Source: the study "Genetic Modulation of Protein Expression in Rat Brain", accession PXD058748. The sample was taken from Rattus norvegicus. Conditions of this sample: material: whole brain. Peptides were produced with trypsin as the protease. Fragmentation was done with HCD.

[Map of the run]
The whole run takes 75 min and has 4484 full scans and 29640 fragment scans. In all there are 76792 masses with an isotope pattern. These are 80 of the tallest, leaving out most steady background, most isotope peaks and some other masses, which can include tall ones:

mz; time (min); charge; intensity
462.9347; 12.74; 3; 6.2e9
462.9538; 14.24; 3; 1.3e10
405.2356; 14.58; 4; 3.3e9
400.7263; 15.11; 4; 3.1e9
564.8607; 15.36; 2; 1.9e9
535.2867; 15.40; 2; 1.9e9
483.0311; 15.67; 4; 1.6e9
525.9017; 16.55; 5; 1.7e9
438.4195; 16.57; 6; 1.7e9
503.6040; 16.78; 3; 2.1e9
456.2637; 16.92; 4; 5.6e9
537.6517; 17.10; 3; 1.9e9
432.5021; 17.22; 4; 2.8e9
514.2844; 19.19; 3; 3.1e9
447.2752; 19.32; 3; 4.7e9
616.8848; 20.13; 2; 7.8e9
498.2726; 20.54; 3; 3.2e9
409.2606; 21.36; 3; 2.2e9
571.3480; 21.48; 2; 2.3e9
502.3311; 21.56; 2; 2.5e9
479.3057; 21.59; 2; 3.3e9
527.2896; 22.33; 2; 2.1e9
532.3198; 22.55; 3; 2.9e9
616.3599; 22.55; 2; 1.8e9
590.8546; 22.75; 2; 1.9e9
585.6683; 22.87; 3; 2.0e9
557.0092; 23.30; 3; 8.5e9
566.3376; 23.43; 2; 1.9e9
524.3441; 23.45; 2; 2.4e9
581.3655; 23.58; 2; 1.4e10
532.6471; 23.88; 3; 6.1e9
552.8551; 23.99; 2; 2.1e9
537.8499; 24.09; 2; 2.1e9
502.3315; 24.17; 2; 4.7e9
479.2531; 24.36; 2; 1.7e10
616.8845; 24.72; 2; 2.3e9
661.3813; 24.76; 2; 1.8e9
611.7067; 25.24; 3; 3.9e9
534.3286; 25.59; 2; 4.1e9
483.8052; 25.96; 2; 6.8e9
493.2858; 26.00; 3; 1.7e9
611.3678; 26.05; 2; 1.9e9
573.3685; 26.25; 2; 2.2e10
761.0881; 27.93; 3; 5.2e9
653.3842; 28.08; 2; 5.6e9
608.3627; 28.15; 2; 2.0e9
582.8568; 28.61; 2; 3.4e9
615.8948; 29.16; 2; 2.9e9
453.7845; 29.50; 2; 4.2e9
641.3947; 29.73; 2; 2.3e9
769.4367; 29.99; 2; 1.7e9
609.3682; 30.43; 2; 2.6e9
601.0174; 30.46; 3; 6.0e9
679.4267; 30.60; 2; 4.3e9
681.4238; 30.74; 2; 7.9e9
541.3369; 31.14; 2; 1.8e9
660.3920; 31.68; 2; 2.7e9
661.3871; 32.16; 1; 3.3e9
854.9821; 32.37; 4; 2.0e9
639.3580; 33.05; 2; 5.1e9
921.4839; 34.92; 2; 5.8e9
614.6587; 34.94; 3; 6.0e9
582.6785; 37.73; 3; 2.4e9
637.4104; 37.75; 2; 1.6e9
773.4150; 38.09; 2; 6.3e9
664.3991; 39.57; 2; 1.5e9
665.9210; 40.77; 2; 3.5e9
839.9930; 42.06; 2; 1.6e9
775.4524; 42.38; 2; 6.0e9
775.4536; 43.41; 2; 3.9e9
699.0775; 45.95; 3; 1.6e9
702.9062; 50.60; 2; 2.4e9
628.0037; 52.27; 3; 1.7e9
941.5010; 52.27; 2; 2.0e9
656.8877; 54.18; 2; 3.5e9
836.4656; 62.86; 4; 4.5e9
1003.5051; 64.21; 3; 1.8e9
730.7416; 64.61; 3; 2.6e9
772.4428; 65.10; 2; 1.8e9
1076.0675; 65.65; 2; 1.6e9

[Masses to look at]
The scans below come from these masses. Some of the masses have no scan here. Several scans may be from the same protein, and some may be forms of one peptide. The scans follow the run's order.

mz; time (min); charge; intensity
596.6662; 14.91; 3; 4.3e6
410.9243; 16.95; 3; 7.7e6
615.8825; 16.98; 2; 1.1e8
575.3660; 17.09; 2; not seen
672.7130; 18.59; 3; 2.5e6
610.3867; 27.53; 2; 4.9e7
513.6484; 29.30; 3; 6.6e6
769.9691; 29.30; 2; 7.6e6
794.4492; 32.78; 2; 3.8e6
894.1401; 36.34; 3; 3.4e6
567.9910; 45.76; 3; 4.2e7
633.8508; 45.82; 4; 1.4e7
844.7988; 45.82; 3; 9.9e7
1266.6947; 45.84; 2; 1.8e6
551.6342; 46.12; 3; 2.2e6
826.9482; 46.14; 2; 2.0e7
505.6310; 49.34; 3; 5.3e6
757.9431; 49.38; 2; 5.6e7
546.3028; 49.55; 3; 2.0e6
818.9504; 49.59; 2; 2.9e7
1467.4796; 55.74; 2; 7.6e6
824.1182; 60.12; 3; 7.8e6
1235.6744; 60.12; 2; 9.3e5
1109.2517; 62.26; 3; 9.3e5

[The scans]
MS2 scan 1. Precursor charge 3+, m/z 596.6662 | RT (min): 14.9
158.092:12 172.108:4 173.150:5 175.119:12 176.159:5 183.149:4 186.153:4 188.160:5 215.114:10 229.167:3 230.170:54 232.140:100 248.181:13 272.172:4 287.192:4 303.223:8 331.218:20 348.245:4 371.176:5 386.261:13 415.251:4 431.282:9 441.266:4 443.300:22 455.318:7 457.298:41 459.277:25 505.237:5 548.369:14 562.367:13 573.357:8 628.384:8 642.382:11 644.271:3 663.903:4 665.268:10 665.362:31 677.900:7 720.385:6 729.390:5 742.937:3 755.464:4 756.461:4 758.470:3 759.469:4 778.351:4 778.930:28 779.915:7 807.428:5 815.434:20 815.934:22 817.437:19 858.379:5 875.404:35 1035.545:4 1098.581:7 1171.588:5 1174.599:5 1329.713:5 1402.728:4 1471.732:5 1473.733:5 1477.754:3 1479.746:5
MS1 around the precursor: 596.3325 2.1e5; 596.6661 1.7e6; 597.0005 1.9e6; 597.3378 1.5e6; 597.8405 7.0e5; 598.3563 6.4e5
Ranking:
1. (tmt)-TQPK(tmt)PIC(cam)ASDGR | confident, 99%
Identified fragments:
m/z 158.09: y1-NH3
m/z 175.12: y1
m/z 215.11: y2-NH3
m/z 230.17: whole tag
m/z 232.14: y2
m/z 303.22: a1
m/z 331.22: b1
m/z 371.18: PIC(cam) internal
m/z 431.28: a2
m/z 441.27: b2-H2O
m/z 455.32: PK(tmt) internal
m/z 457.30: b4++
m/z 459.28: b2
m/z 505.24: y5
m/z 562.37: b6++
m/z 642.38: b7++
m/z 644.27: PIC(cam)ASD internal
m/z 665.27: y6
m/z 665.36: y10++
m/z 677.90: b8++
m/z 720.39: y11-H2O++
m/z 729.39: y11++
m/z 778.35: y7
m/z 778.93: b10++
m/z 858.38: y8-NH3
m/z 875.40: y8
m/z 1329.71: y10

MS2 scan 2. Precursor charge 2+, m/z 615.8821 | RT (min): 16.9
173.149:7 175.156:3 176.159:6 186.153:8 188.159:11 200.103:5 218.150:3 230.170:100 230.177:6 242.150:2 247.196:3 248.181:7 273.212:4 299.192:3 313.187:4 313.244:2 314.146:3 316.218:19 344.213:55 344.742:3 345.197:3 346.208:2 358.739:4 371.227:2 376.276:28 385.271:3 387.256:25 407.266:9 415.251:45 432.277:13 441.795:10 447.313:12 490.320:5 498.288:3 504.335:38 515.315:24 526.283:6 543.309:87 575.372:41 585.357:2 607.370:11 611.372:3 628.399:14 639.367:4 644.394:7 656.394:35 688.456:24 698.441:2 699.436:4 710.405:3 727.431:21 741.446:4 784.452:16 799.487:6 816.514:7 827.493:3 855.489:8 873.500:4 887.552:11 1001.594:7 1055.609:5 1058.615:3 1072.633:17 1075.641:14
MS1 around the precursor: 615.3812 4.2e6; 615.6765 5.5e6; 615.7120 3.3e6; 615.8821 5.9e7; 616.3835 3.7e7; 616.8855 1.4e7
Ranking:
1. (tmt)-NAQLAGAK(tmt) | confident, 99%
Identified fragments:
m/z 200.10: AQ internal
m/z 230.17: whole tag
m/z 242.15: QL internal
m/z 313.19: AQL internal
m/z 316.22: a1
m/z 344.21: b1
m/z 376.28: y1
m/z 387.26: a2
m/z 415.25: b2
m/z 447.31: y2
m/z 504.34: y3
m/z 515.32: a3
m/z 526.28: b3-NH3
m/z 543.31: b3
m/z 575.37: y4
m/z 607.37: p-NH3++
m/z 628.40: a4
m/z 639.37: b4-NH3
m/z 656.39: b4
m/z 688.46: y5
m/z 699.44: a5
m/z 710.41: b5-NH3
m/z 727.43: b5
m/z 784.45: b6
m/z 799.49: y6-NH3
m/z 816.51: y6
m/z 827.49: a7
m/z 855.49: b7
m/z 887.55: y7

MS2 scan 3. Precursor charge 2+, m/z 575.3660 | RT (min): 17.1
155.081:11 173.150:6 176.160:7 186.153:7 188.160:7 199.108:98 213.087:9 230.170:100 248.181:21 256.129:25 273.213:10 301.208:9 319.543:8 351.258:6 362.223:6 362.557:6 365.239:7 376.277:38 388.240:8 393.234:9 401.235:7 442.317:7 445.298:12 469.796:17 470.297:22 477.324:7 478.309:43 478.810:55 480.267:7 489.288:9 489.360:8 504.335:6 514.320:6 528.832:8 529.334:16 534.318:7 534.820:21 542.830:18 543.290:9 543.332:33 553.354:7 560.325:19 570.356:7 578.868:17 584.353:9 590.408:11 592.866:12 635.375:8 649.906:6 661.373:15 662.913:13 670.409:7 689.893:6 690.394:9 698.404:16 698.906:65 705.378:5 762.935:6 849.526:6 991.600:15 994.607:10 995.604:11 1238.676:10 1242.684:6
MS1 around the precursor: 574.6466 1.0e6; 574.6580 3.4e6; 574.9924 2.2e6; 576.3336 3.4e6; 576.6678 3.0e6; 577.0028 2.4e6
Ranking: unassigned

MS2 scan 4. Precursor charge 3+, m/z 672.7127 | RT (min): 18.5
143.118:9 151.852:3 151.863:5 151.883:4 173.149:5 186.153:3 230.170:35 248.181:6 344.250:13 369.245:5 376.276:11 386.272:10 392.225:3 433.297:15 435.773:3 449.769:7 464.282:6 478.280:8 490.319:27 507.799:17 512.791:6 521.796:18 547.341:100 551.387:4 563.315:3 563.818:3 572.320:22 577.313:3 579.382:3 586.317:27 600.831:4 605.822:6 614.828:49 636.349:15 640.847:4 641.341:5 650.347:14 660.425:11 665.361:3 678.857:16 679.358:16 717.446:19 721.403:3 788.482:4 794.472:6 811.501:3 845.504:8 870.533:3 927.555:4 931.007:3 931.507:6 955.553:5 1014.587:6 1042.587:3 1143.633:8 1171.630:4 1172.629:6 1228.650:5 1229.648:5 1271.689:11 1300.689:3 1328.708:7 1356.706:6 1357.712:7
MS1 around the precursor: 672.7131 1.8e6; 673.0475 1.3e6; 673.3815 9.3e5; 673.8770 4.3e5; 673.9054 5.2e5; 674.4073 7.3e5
Ranking:
1. (tmt)-RPITGGSGSEGAGLGGGK(tmt) | confident, 99%
Identified fragments:
m/z 230.17: whole tag
m/z 376.28: y1
m/z 386.27: b1
m/z 433.30: y2
m/z 449.77: b7++
m/z 478.28: b8++
m/z 490.32: y3
m/z 512.79: b9-H2O++
m/z 521.80: b9++
m/z 547.34: y4
m/z 577.31: b10-H2O++
m/z 579.38: b3-NH3
m/z 586.32: b10++
m/z 605.82: b11-H2O++
m/z 614.83: b11++
m/z 641.34: b12-H2O++
m/z 650.35: b12++
m/z 660.43: y5
m/z 678.86: b13++
m/z 679.36: b13++ isotope
m/z 717.45: y6
m/z 788.48: y7
m/z 794.47: b6-NH3
m/z 811.50: b6
m/z 845.50: y8
m/z 927.56: a8
m/z 955.55: b8
m/z 1014.59: a9
m/z 1042.59: b9
m/z 1143.63: a10
m/z 1171.63: b10
m/z 1172.63: b10 isotope
m/z 1228.65: b11
m/z 1229.65: b11 isotope
m/z 1328.71: a13
m/z 1356.71: b13
m/z 1357.71: b13 isotope

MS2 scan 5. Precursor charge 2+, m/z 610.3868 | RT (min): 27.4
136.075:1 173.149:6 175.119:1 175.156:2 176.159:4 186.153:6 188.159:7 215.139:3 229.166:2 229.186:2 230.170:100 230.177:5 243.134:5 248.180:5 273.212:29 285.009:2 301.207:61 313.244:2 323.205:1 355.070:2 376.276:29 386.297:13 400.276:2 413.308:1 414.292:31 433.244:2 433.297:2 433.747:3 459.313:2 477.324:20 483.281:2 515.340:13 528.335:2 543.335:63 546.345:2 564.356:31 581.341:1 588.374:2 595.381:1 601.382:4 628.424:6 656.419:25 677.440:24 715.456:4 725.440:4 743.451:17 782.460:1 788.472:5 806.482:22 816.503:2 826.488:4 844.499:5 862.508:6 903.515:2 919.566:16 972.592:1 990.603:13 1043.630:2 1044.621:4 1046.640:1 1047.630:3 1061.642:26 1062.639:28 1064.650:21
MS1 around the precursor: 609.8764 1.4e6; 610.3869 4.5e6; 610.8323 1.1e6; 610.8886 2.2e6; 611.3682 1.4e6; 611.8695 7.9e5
Ranking:
1. (tmt)-AIELSTK(tmt) | confident, 99%
Identified fragments:
m/z 215.14: IE-CO internal
m/z 230.17: whole tag
m/z 243.13: IE internal
m/z 273.21: a1
m/z 301.21: b1
m/z 376.28: y1
m/z 386.30: a2
m/z 414.29: b2
m/z 459.31: y2-H2O
m/z 477.32: y2
m/z 515.34: a3
m/z 543.34: b3
m/z 546.35: y3-H2O
m/z 564.36: y3
m/z 601.38: p-H2O++
m/z 628.42: a4
m/z 656.42: b4
m/z 677.44: y4
m/z 715.46: a5
m/z 725.44: b5-H2O
m/z 743.45: b5
m/z 788.47: y5-H2O
m/z 806.48: y5
m/z 816.50: a6
m/z 826.49: b6-H2O
m/z 844.50: b6
m/z 919.57: y6

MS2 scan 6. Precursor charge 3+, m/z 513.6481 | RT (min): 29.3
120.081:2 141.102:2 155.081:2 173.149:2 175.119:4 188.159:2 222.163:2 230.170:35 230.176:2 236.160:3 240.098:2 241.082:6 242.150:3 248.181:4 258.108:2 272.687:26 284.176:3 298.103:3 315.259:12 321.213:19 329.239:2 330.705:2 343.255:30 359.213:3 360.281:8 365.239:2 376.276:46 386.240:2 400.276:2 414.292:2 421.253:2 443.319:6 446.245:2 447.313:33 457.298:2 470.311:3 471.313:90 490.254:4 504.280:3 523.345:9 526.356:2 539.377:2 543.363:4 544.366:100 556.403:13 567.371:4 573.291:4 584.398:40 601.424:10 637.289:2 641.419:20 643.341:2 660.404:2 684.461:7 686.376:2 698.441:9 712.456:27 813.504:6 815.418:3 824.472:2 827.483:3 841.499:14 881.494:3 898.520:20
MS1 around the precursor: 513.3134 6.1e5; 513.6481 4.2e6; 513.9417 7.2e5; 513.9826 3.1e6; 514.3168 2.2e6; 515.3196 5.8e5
Ranking:
1. (tmt)-IQLQEGPPAK(tmt) | confident, 99%
Identified fragments:
m/z 155.08: GP internal
m/z 230.17: whole tag
m/z 240.10: QE-H2O internal
m/z 242.15: QL internal
m/z 258.11: QE internal
m/z 272.69: y3++
m/z 315.26: a1
m/z 321.21: y4++
m/z 343.26: b1
m/z 376.28: y1
m/z 443.32: a2
m/z 447.31: y2
m/z 471.31: b2
m/z 526.36: y3-H2O
m/z 544.37: y3
m/z 556.40: a3
m/z 567.37: b3-NH3
m/z 584.40: b3
m/z 641.42: y4
m/z 684.46: a4
m/z 698.44: y5
m/z 712.46: b4
m/z 813.50: a5
m/z 824.47: b5-NH3
m/z 827.48: y6
m/z 841.50: b5
m/z 881.49: b6-NH3
m/z 898.52: b6

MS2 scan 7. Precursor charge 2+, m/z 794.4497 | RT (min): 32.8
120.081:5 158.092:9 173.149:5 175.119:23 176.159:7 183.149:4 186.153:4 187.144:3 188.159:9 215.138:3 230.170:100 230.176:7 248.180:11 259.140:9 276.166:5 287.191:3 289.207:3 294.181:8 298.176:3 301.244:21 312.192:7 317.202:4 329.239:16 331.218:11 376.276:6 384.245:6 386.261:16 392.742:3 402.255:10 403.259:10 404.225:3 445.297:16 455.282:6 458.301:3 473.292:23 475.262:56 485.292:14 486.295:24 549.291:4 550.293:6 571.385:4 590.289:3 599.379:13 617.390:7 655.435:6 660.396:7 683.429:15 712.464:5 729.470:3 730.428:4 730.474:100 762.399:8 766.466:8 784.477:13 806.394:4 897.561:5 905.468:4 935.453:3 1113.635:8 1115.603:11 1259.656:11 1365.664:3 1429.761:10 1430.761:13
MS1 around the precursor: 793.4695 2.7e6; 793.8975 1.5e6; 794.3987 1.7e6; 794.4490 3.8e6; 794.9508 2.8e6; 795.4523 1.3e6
Ranking:
1. (tmt)-VGSPLTLTDAQTR | confident, 99%
Identified fragments:
m/z 158.09: y1-NH3
m/z 175.12: y1
m/z 230.17: whole tag
m/z 259.14: y2-NH3
m/z 276.17: y2
m/z 294.18: PLT-H2O internal
m/z 298.18: SPL internal
m/z 301.24: a1
m/z 312.19: PLT internal
m/z 329.24: b1
m/z 386.26: b2
m/z 404.23: y3
m/z 445.30: a3
m/z 455.28: b3-H2O
m/z 473.29: b3
m/z 475.26: y4
m/z 590.29: y5
m/z 655.44: a5
m/z 683.43: b5
m/z 766.47: b6-H2O
m/z 784.48: b6
m/z 897.56: b7
m/z 905.47: y8
m/z 1113.64: b9
m/z 1115.60: y10
m/z 1259.66: y12

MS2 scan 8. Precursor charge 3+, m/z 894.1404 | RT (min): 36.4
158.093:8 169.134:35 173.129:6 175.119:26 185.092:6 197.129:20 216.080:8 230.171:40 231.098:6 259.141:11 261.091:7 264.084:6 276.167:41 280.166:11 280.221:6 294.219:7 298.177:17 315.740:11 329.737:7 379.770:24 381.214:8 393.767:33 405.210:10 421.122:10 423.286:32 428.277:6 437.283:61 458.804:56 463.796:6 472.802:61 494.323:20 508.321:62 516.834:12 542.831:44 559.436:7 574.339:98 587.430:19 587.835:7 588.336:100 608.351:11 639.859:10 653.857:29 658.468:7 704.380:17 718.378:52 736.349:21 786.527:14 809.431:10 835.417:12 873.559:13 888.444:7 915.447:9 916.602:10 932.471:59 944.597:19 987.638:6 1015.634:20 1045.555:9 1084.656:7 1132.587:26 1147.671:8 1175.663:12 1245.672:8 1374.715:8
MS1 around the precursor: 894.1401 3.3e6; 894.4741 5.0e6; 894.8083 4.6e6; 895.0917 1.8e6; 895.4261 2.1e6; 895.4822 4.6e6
Ranking:
1. (tmt)-K(tmt)AQSAAC(cam)MEISLPVTTEETR | confident, 99%
Identified fragments:
m/z 158.09: y1-NH3
m/z 169.13: PV-CO internal
m/z 175.12: y1
m/z 197.13: PV internal
m/z 230.17: whole tag
m/z 231.10: TE internal
m/z 259.14: y2-NH3
m/z 261.09: ME internal
m/z 276.17: y2
m/z 280.17: SLP-H2O internal
m/z 294.22: b1++
m/z 298.18: SLP internal
m/z 329.74: b2++
m/z 393.77: b3++
m/z 405.21: y3
m/z 421.12: C(cam)ME internal
m/z 428.28: b4-H2O++
m/z 437.28: b4++
m/z 463.80: b5-H2O++
m/z 472.80: b5++
m/z 508.32: b6++
m/z 559.44: a1
m/z 587.43: b1
m/z 588.34: b7++
m/z 653.86: b8++
m/z 658.47: b2
m/z 718.38: b9++
m/z 736.35: y6
m/z 786.53: b3
m/z 809.43: b11-H2O++
m/z 835.42: y7
m/z 873.56: b4
m/z 915.45: y8-NH3
m/z 916.60: a5
m/z 932.47: y8
m/z 944.60: b5
m/z 987.64: a6
m/z 1015.63: b6
m/z 1045.56: y9
m/z 1132.59: y10
m/z 1147.67: a7
m/z 1175.66: b7
m/z 1245.67: y11
m/z 1374.72: y12

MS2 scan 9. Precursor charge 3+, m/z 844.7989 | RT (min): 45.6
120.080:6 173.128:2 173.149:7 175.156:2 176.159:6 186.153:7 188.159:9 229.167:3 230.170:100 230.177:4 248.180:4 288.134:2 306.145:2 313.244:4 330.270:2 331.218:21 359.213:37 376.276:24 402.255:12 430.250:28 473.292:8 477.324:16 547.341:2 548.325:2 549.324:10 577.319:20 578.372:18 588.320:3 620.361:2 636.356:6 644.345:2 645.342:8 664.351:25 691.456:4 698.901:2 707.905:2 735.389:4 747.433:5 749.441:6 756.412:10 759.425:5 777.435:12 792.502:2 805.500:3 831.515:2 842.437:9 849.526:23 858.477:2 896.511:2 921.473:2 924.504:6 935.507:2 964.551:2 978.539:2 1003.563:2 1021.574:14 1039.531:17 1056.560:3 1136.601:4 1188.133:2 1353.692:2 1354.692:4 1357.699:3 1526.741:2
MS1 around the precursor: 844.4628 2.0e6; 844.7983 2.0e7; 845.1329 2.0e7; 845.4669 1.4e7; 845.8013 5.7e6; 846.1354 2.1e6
Ranking:
1. (tmt)-EAFSLFDK(tmt)DGDGTITTK(tmt) | confident, 99%
Identified fragments:
m/z 120.08: F immonium
m/z 230.17: whole tag
m/z 288.13: AFS-H2O internal
m/z 306.15: AFS internal
m/z 331.22: a1
m/z 359.21: b1
m/z 376.28: y1
m/z 402.26: a2
m/z 430.25: b2
m/z 473.29: DK(tmt) internal
m/z 477.32: y2
m/z 549.32: a3
m/z 577.32: b3
m/z 578.37: y3
m/z 588.32: DK(tmt)D internal
m/z 620.36: FDK(tmt) internal
m/z 636.36: a4
m/z 645.34: DK(tmt)DG internal
m/z 664.35: b4
m/z 691.46: y4
m/z 698.90: b8++
m/z 735.39: FDK(tmt)D internal
m/z 747.43: y10++
m/z 749.44: a5
m/z 756.41: b9++
m/z 759.43: b5-H2O
m/z 777.44: b5
m/z 792.50: y5
m/z 831.52: y6-H2O
m/z 842.44: b11++
m/z 849.53: y6
m/z 896.51: a6
m/z 921.47: b13++
m/z 924.50: b6
m/z 964.55: y7
m/z 978.54: y14++
m/z 1003.56: y8-H2O
m/z 1021.57: y8
m/z 1039.53: b7
m/z 1136.60: y9

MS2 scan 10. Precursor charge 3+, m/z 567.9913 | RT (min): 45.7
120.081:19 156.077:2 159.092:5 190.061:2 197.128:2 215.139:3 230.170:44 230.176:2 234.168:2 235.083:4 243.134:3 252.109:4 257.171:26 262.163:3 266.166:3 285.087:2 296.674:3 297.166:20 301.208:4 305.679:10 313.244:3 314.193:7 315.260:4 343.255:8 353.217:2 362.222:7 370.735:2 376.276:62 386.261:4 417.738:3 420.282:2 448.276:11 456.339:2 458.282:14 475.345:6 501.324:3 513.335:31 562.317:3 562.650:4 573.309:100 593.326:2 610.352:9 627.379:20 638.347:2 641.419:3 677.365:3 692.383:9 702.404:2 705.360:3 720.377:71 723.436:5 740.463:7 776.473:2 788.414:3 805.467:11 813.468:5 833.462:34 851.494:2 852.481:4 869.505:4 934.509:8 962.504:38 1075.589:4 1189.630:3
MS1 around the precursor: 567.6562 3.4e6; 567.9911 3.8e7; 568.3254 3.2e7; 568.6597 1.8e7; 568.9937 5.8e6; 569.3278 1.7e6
Ranking:
1. (tmt)-LDDFLELNHK(tmt) | confident, 99%
Identified fragments:
m/z 120.08: F immonium
m/z 215.14: LE-CO internal
m/z 230.17: whole tag
m/z 243.13: LE internal
m/z 252.11: NH internal
m/z 257.17: y2++
m/z 305.68: y3-NH3++
m/z 314.19: y3++
m/z 315.26: a1
m/z 343.26: b1
m/z 362.22: y4-NH3++
m/z 370.74: y4++
m/z 376.28: y1
m/z 458.28: b2
m/z 513.34: y2
m/z 562.32: p-NH3+++
m/z 562.65: p-NH3+++ isotope
m/z 573.31: b3
m/z 610.35: y3-NH3
m/z 627.38: y3
m/z 692.38: a4
m/z 720.38: b4
m/z 723.44: y4-NH3
m/z 740.46: y4
m/z 805.47: a5
m/z 833.46: b5
m/z 851.49: y5-H2O
m/z 852.48: y5-NH3
m/z 869.51: y5
m/z 934.51: a6
m/z 962.50: b6
m/z 1075.59: b7
m/z 1189.63: b8

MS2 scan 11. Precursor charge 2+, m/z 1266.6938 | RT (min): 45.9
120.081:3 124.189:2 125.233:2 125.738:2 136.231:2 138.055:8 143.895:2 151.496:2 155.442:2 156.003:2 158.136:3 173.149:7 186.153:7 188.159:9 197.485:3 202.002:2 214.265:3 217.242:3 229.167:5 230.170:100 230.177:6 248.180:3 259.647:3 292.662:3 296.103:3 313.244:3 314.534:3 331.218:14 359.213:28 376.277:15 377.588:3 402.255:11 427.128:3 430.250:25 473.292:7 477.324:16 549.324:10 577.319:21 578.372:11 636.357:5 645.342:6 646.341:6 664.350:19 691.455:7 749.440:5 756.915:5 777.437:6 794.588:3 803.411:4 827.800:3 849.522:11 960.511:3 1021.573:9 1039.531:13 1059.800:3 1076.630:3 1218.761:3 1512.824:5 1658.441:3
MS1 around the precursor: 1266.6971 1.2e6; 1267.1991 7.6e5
Same neutral mass as scan 9, at another charge and at about the same time. The peaks in common include scan 9's b5, b7, y1, y2, y3, y4, y6 and y8.
Ranking:
1. (tmt)-EAFSLFDK(tmt)DGDGTITTK(tmt) | confident, 99%
Identified fragments:
m/z 120.08: F immonium
m/z 230.17: whole tag
m/z 331.22: a1
m/z 359.21: b1
m/z 376.28: y1
m/z 402.26: a2
m/z 430.25: b2
m/z 473.29: DK(tmt) internal
m/z 477.32: y2
m/z 549.32: a3
m/z 577.32: b3
m/z 578.37: y3
m/z 636.36: a4
m/z 645.34: DK(tmt)DG internal
m/z 646.34: b4-H2O
m/z 664.35: b4
m/z 691.46: y4
m/z 749.44: a5
m/z 777.44: b5
m/z 849.52: y6
m/z 1021.57: y8
m/z 1039.53: b7

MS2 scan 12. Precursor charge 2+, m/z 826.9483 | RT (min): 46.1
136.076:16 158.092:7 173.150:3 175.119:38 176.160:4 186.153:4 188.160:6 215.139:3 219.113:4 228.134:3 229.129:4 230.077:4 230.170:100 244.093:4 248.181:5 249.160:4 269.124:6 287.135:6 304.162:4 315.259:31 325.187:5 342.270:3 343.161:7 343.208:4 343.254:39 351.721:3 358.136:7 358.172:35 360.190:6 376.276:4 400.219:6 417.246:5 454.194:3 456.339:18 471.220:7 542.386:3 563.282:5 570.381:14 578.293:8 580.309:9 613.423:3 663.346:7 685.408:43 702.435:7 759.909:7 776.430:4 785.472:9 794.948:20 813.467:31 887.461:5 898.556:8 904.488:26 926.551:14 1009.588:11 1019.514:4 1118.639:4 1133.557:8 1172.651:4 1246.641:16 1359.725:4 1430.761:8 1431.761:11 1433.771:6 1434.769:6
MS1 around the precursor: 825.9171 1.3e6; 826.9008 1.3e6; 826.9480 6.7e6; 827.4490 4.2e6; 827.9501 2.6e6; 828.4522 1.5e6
Ranking:
1. (tmt)-ILNDQLM(ox)YLER | confident, 99%
Identified fragments:
m/z 136.08: Y immonium
m/z 158.09: y1-NH3
m/z 175.12: y1
m/z 228.13: LN internal
m/z 230.08: ND internal
m/z 230.17: whole tag
m/z 244.09: DQ internal
m/z 287.14: y2-NH3
m/z 304.16: y2
m/z 315.26: a1
m/z 343.16: LND internal
m/z 343.25: b1
m/z 358.14: NDQ internal
m/z 400.22: y3-NH3
m/z 417.25: y3
m/z 456.34: b2
m/z 471.22: LNDQ internal
m/z 542.39: a3
m/z 563.28: y4-NH3
m/z 570.38: b3
m/z 580.31: y4
m/z 663.35: y5-CH4SO
m/z 685.41: b4
m/z 776.43: y6-CH4SO
m/z 785.47: a5
m/z 794.95: p-CH4SO++
m/z 813.47: b5
m/z 898.56: a6
m/z 904.49: y7-CH4SO
m/z 926.55: b6
m/z 1009.59: b7-CH4SO
m/z 1019.51: y8-CH4SO
m/z 1133.56: y9-CH4SO
m/z 1172.65: b8-CH4SO
m/z 1246.64: y10-CH4SO

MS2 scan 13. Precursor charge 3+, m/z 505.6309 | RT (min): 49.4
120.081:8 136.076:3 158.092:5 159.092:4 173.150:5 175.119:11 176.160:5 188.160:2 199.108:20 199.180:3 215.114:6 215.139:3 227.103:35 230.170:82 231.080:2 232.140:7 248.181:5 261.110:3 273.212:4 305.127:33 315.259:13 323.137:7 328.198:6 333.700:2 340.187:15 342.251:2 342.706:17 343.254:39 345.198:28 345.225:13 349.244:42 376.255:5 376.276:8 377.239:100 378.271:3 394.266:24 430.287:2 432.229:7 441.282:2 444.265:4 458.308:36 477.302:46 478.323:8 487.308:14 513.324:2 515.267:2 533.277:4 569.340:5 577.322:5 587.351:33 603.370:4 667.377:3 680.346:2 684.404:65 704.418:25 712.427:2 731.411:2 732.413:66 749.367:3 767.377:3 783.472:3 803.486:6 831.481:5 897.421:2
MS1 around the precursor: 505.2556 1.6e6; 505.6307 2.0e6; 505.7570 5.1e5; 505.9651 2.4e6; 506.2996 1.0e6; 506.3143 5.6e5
Ranking:
1. (tmt)-LYPEVPEILGR | confident, 99%
Identified fragments:
m/z 136.08: Y immonium
m/z 158.09: y1-NH3
m/z 175.12: y1
m/z 215.11: y2-NH3
m/z 230.17: whole tag
m/z 232.14: y2
m/z 315.26: a1
m/z 328.20: y3-NH3
m/z 333.70: y6-H2O++
m/z 340.19: PEI internal
m/z 342.71: y6++
m/z 343.25: b1
m/z 345.23: y3
m/z 441.28: y4-NH3
m/z 458.31: y4
m/z 478.32: a2
m/z 569.34: y5-H2O
m/z 587.35: y5
m/z 603.37: b3
m/z 667.38: y6-NH3
m/z 684.40: y6
m/z 704.42: a4
m/z 732.41: b4
m/z 783.47: y7
m/z 803.49: a5
m/z 831.48: b5

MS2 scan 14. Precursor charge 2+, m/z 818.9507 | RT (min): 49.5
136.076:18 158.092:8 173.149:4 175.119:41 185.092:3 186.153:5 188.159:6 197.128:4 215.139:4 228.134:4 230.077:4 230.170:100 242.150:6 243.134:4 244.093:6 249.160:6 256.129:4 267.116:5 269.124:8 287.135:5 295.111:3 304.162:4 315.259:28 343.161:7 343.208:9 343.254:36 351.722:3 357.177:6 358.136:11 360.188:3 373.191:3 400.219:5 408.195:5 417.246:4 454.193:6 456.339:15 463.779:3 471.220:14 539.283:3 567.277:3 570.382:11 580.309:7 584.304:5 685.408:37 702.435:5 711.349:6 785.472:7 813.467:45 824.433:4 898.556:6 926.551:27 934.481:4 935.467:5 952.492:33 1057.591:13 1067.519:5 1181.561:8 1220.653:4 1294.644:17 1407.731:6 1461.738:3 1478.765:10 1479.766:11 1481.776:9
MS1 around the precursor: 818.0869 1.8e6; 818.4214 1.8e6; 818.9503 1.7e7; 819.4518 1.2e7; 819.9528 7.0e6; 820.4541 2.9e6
Against scan 12, this peptide measures about 16.00 Da lighter. The peaks in common include scan 12's b3, b4, b5, b6, y1, y2, y3 and y4.
Ranking:
1. (tmt)-ILNDQLMYLER | confident, 99%
Identified fragments:
m/z 136.08: Y immonium
m/z 158.09: y1-NH3
m/z 175.12: y1
m/z 215.14: LE-CO internal
m/z 228.13: LN internal
m/z 230.08: ND internal
m/z 230.17: whole tag
m/z 242.15: QL internal
m/z 243.13: LE internal
m/z 244.09: DQ internal
m/z 267.12: MY-CO internal
m/z 287.14: y2-NH3
m/z 295.11: MY internal
m/z 304.16: y2
m/z 315.26: a1
m/z 343.16: LND internal
m/z 343.25: b1
m/z 357.18: DQL internal
m/z 358.14: NDQ internal
m/z 373.19: QLM internal
m/z 400.22: y3-NH3
m/z 408.20: LMY internal
m/z 417.25: y3
m/z 456.34: b2
m/z 471.22: LNDQ internal
m/z 570.38: b3
m/z 580.31: y4
m/z 685.41: b4
m/z 711.35: y5
m/z 785.47: a5
m/z 813.47: b5
m/z 824.43: y6
m/z 898.56: a6
m/z 926.55: b6
m/z 934.48: y7-H2O
m/z 935.47: y7-NH3
m/z 952.49: y7
m/z 1057.59: b7
m/z 1067.52: y8
m/z 1181.56: y9
m/z 1220.65: b8
m/z 1294.64: y10

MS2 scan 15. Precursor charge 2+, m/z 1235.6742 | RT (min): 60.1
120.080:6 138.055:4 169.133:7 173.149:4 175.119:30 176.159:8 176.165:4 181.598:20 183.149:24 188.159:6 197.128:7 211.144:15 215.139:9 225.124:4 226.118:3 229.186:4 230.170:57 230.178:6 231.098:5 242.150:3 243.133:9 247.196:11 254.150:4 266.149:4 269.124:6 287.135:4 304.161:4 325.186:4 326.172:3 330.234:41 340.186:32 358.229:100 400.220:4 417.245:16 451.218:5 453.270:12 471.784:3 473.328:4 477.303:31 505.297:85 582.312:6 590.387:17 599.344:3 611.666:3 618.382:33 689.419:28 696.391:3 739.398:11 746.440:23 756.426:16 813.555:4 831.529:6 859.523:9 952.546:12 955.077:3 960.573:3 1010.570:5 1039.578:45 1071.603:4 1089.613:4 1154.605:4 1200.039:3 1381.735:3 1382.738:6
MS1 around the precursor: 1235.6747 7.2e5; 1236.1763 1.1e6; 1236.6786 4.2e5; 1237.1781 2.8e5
Ranking:
1. (tmt)-QFIAGLTELNDSPVPLELER | confident, 99%
Identified fragments:
m/z 120.08: F immonium
m/z 169.13: PV-CO internal
m/z 175.12: y1
m/z 183.15: PL-CO internal
m/z 197.13: PV internal
m/z 211.14: PL internal
m/z 215.14: LT internal
m/z 225.12: EL-H2O internal
m/z 230.17: whole tag
m/z 231.10: TE internal
m/z 242.15: IAG internal
m/z 243.13: EL internal
m/z 287.14: y2-NH3
m/z 304.16: y2
m/z 330.23: a1
m/z 340.19: PLE internal
m/z 358.23: b1
m/z 400.22: y3-NH3
m/z 417.25: y3
m/z 453.27: PLEL internal
m/z 477.30: a2
m/z 505.30: b2
m/z 582.31: PLELE internal
m/z 590.39: a3
m/z 618.38: b3
m/z 689.42: b4
m/z 739.40: y6-NH3
m/z 746.44: b5
m/z 756.43: y6
m/z 831.53: a6
m/z 859.52: b6
m/z 952.55: y8
m/z 960.57: b7
m/z 1039.58: y9
m/z 1071.60: b8-H2O
m/z 1089.61: b8
m/z 1154.61: y10
m/z 1381.74: y12

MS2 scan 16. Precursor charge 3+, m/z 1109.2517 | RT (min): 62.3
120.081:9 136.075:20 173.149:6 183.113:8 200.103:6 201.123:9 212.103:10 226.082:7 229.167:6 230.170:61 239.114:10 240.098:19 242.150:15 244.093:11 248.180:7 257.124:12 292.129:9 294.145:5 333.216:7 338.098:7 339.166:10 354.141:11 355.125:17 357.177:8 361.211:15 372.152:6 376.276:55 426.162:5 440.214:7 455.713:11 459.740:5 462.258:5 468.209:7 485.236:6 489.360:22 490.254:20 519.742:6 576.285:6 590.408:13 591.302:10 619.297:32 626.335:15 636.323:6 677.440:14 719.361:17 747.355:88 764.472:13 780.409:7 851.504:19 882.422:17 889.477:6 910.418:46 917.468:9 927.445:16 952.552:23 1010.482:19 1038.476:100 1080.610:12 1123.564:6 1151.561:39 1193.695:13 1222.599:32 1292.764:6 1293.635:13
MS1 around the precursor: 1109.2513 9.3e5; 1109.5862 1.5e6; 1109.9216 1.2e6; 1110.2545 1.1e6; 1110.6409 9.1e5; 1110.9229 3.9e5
Ranking:
1. (tmt)-MEEQYQIAAQQDLQQVLQTSSSTLK(tmt) | confident, 99%
Identified fragments:
m/z 136.08: Y immonium
m/z 200.10: AQ internal
m/z 230.17: whole tag
m/z 242.15: QI internal
m/z 244.09: QD internal
m/z 257.12: QQ internal
m/z 292.13: QY internal
m/z 333.22: a1
m/z 357.18: QDL internal
m/z 361.21: b1
m/z 372.15: QQD internal
m/z 376.28: y1
m/z 462.26: a2
m/z 485.24: QQDL internal
m/z 489.36: y2
m/z 490.25: b2
m/z 590.41: y3
m/z 591.30: a3
m/z 619.30: b3
m/z 677.44: y4
m/z 719.36: a4
m/z 747.36: b4
m/z 764.47: y5
m/z 851.50: y6
m/z 882.42: a5
m/z 910.42: b5
m/z 952.55: y7
m/z 1010.48: a6
m/z 1038.48: b6
m/z 1080.61: y8
m/z 1123.56: a7
m/z 1151.56: b7
m/z 1193.70: y9
m/z 1222.60: b8
m/z 1292.76: y10
m/z 1293.64: b9

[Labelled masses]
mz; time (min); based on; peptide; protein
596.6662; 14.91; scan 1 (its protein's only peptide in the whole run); (tmt)-TQPK(tmt)PIC(cam)ASDGR; Smoc1 (rests on one peptide)
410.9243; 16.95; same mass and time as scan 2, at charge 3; (tmt)-NAQLAGAK(tmt); Folh1
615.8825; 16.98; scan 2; (tmt)-NAQLAGAK(tmt); Folh1
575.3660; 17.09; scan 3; unlabelled; -
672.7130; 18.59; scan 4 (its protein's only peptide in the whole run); (tmt)-RPITGGSGSEGAGLGGGK(tmt); Fhl3 (rests on one peptide)
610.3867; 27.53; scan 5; (tmt)-AIELSTK(tmt); Stxbp5l
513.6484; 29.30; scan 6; (tmt)-IQLQEGPPAK(tmt); Osbpl6
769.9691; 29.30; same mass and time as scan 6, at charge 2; (tmt)-IQLQEGPPAK(tmt); Osbpl6
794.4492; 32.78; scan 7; (tmt)-VGSPLTLTDAQTR; Pkp4
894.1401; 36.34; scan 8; (tmt)-K(tmt)AQSAAC(cam)MEISLPVTTEETR; Stxbp5l
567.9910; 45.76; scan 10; (tmt)-LDDFLELNHK(tmt); Ublcp1
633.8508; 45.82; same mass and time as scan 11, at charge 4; (tmt)-EAFSLFDK(tmt)DGDGTITTK(tmt); Calm1
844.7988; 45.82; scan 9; (tmt)-EAFSLFDK(tmt)DGDGTITTK(tmt); Calm1
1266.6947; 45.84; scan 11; (tmt)-EAFSLFDK(tmt)DGDGTITTK(tmt); Calm1
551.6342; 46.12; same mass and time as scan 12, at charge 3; (tmt)-ILNDQLM(ox)YLER; Folh1
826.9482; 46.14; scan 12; (tmt)-ILNDQLM(ox)YLER; Folh1
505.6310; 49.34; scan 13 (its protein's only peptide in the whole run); (tmt)-LYPEVPEILGR; Mdp1 (rests on one peptide)
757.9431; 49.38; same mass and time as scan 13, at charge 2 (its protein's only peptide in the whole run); (tmt)-LYPEVPEILGR; Mdp1 (rests on one peptide)
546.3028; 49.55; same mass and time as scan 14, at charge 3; (tmt)-ILNDQLMYLER; Folh1
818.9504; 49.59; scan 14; (tmt)-ILNDQLMYLER; Folh1
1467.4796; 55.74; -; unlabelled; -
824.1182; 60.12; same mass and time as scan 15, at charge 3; (tmt)-QFIAGLTELNDSPVPLELER; Stxbp5l
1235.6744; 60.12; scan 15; (tmt)-QFIAGLTELNDSPVPLELER; Stxbp5l
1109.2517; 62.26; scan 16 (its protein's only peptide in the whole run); (tmt)-MEEQYQIAAQQDLQQVLQTSSSTLK(tmt); Gpc5 (rests on one peptide)

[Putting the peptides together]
- Scans 2, 12 and 14: 2 peptides of Glutamate carboxypeptidase 2 (Folh1, P70627). These scans cover residues 218-225 and 665-675 of its 752 residues.
- Scans 5, 8 and 15: 3 peptides of Syntaxin binding protein 5L (Stxbp5l, A0ABK0LEH5). These scans cover residues 198-204, 699-718 and 765-784 of its 1161 residues.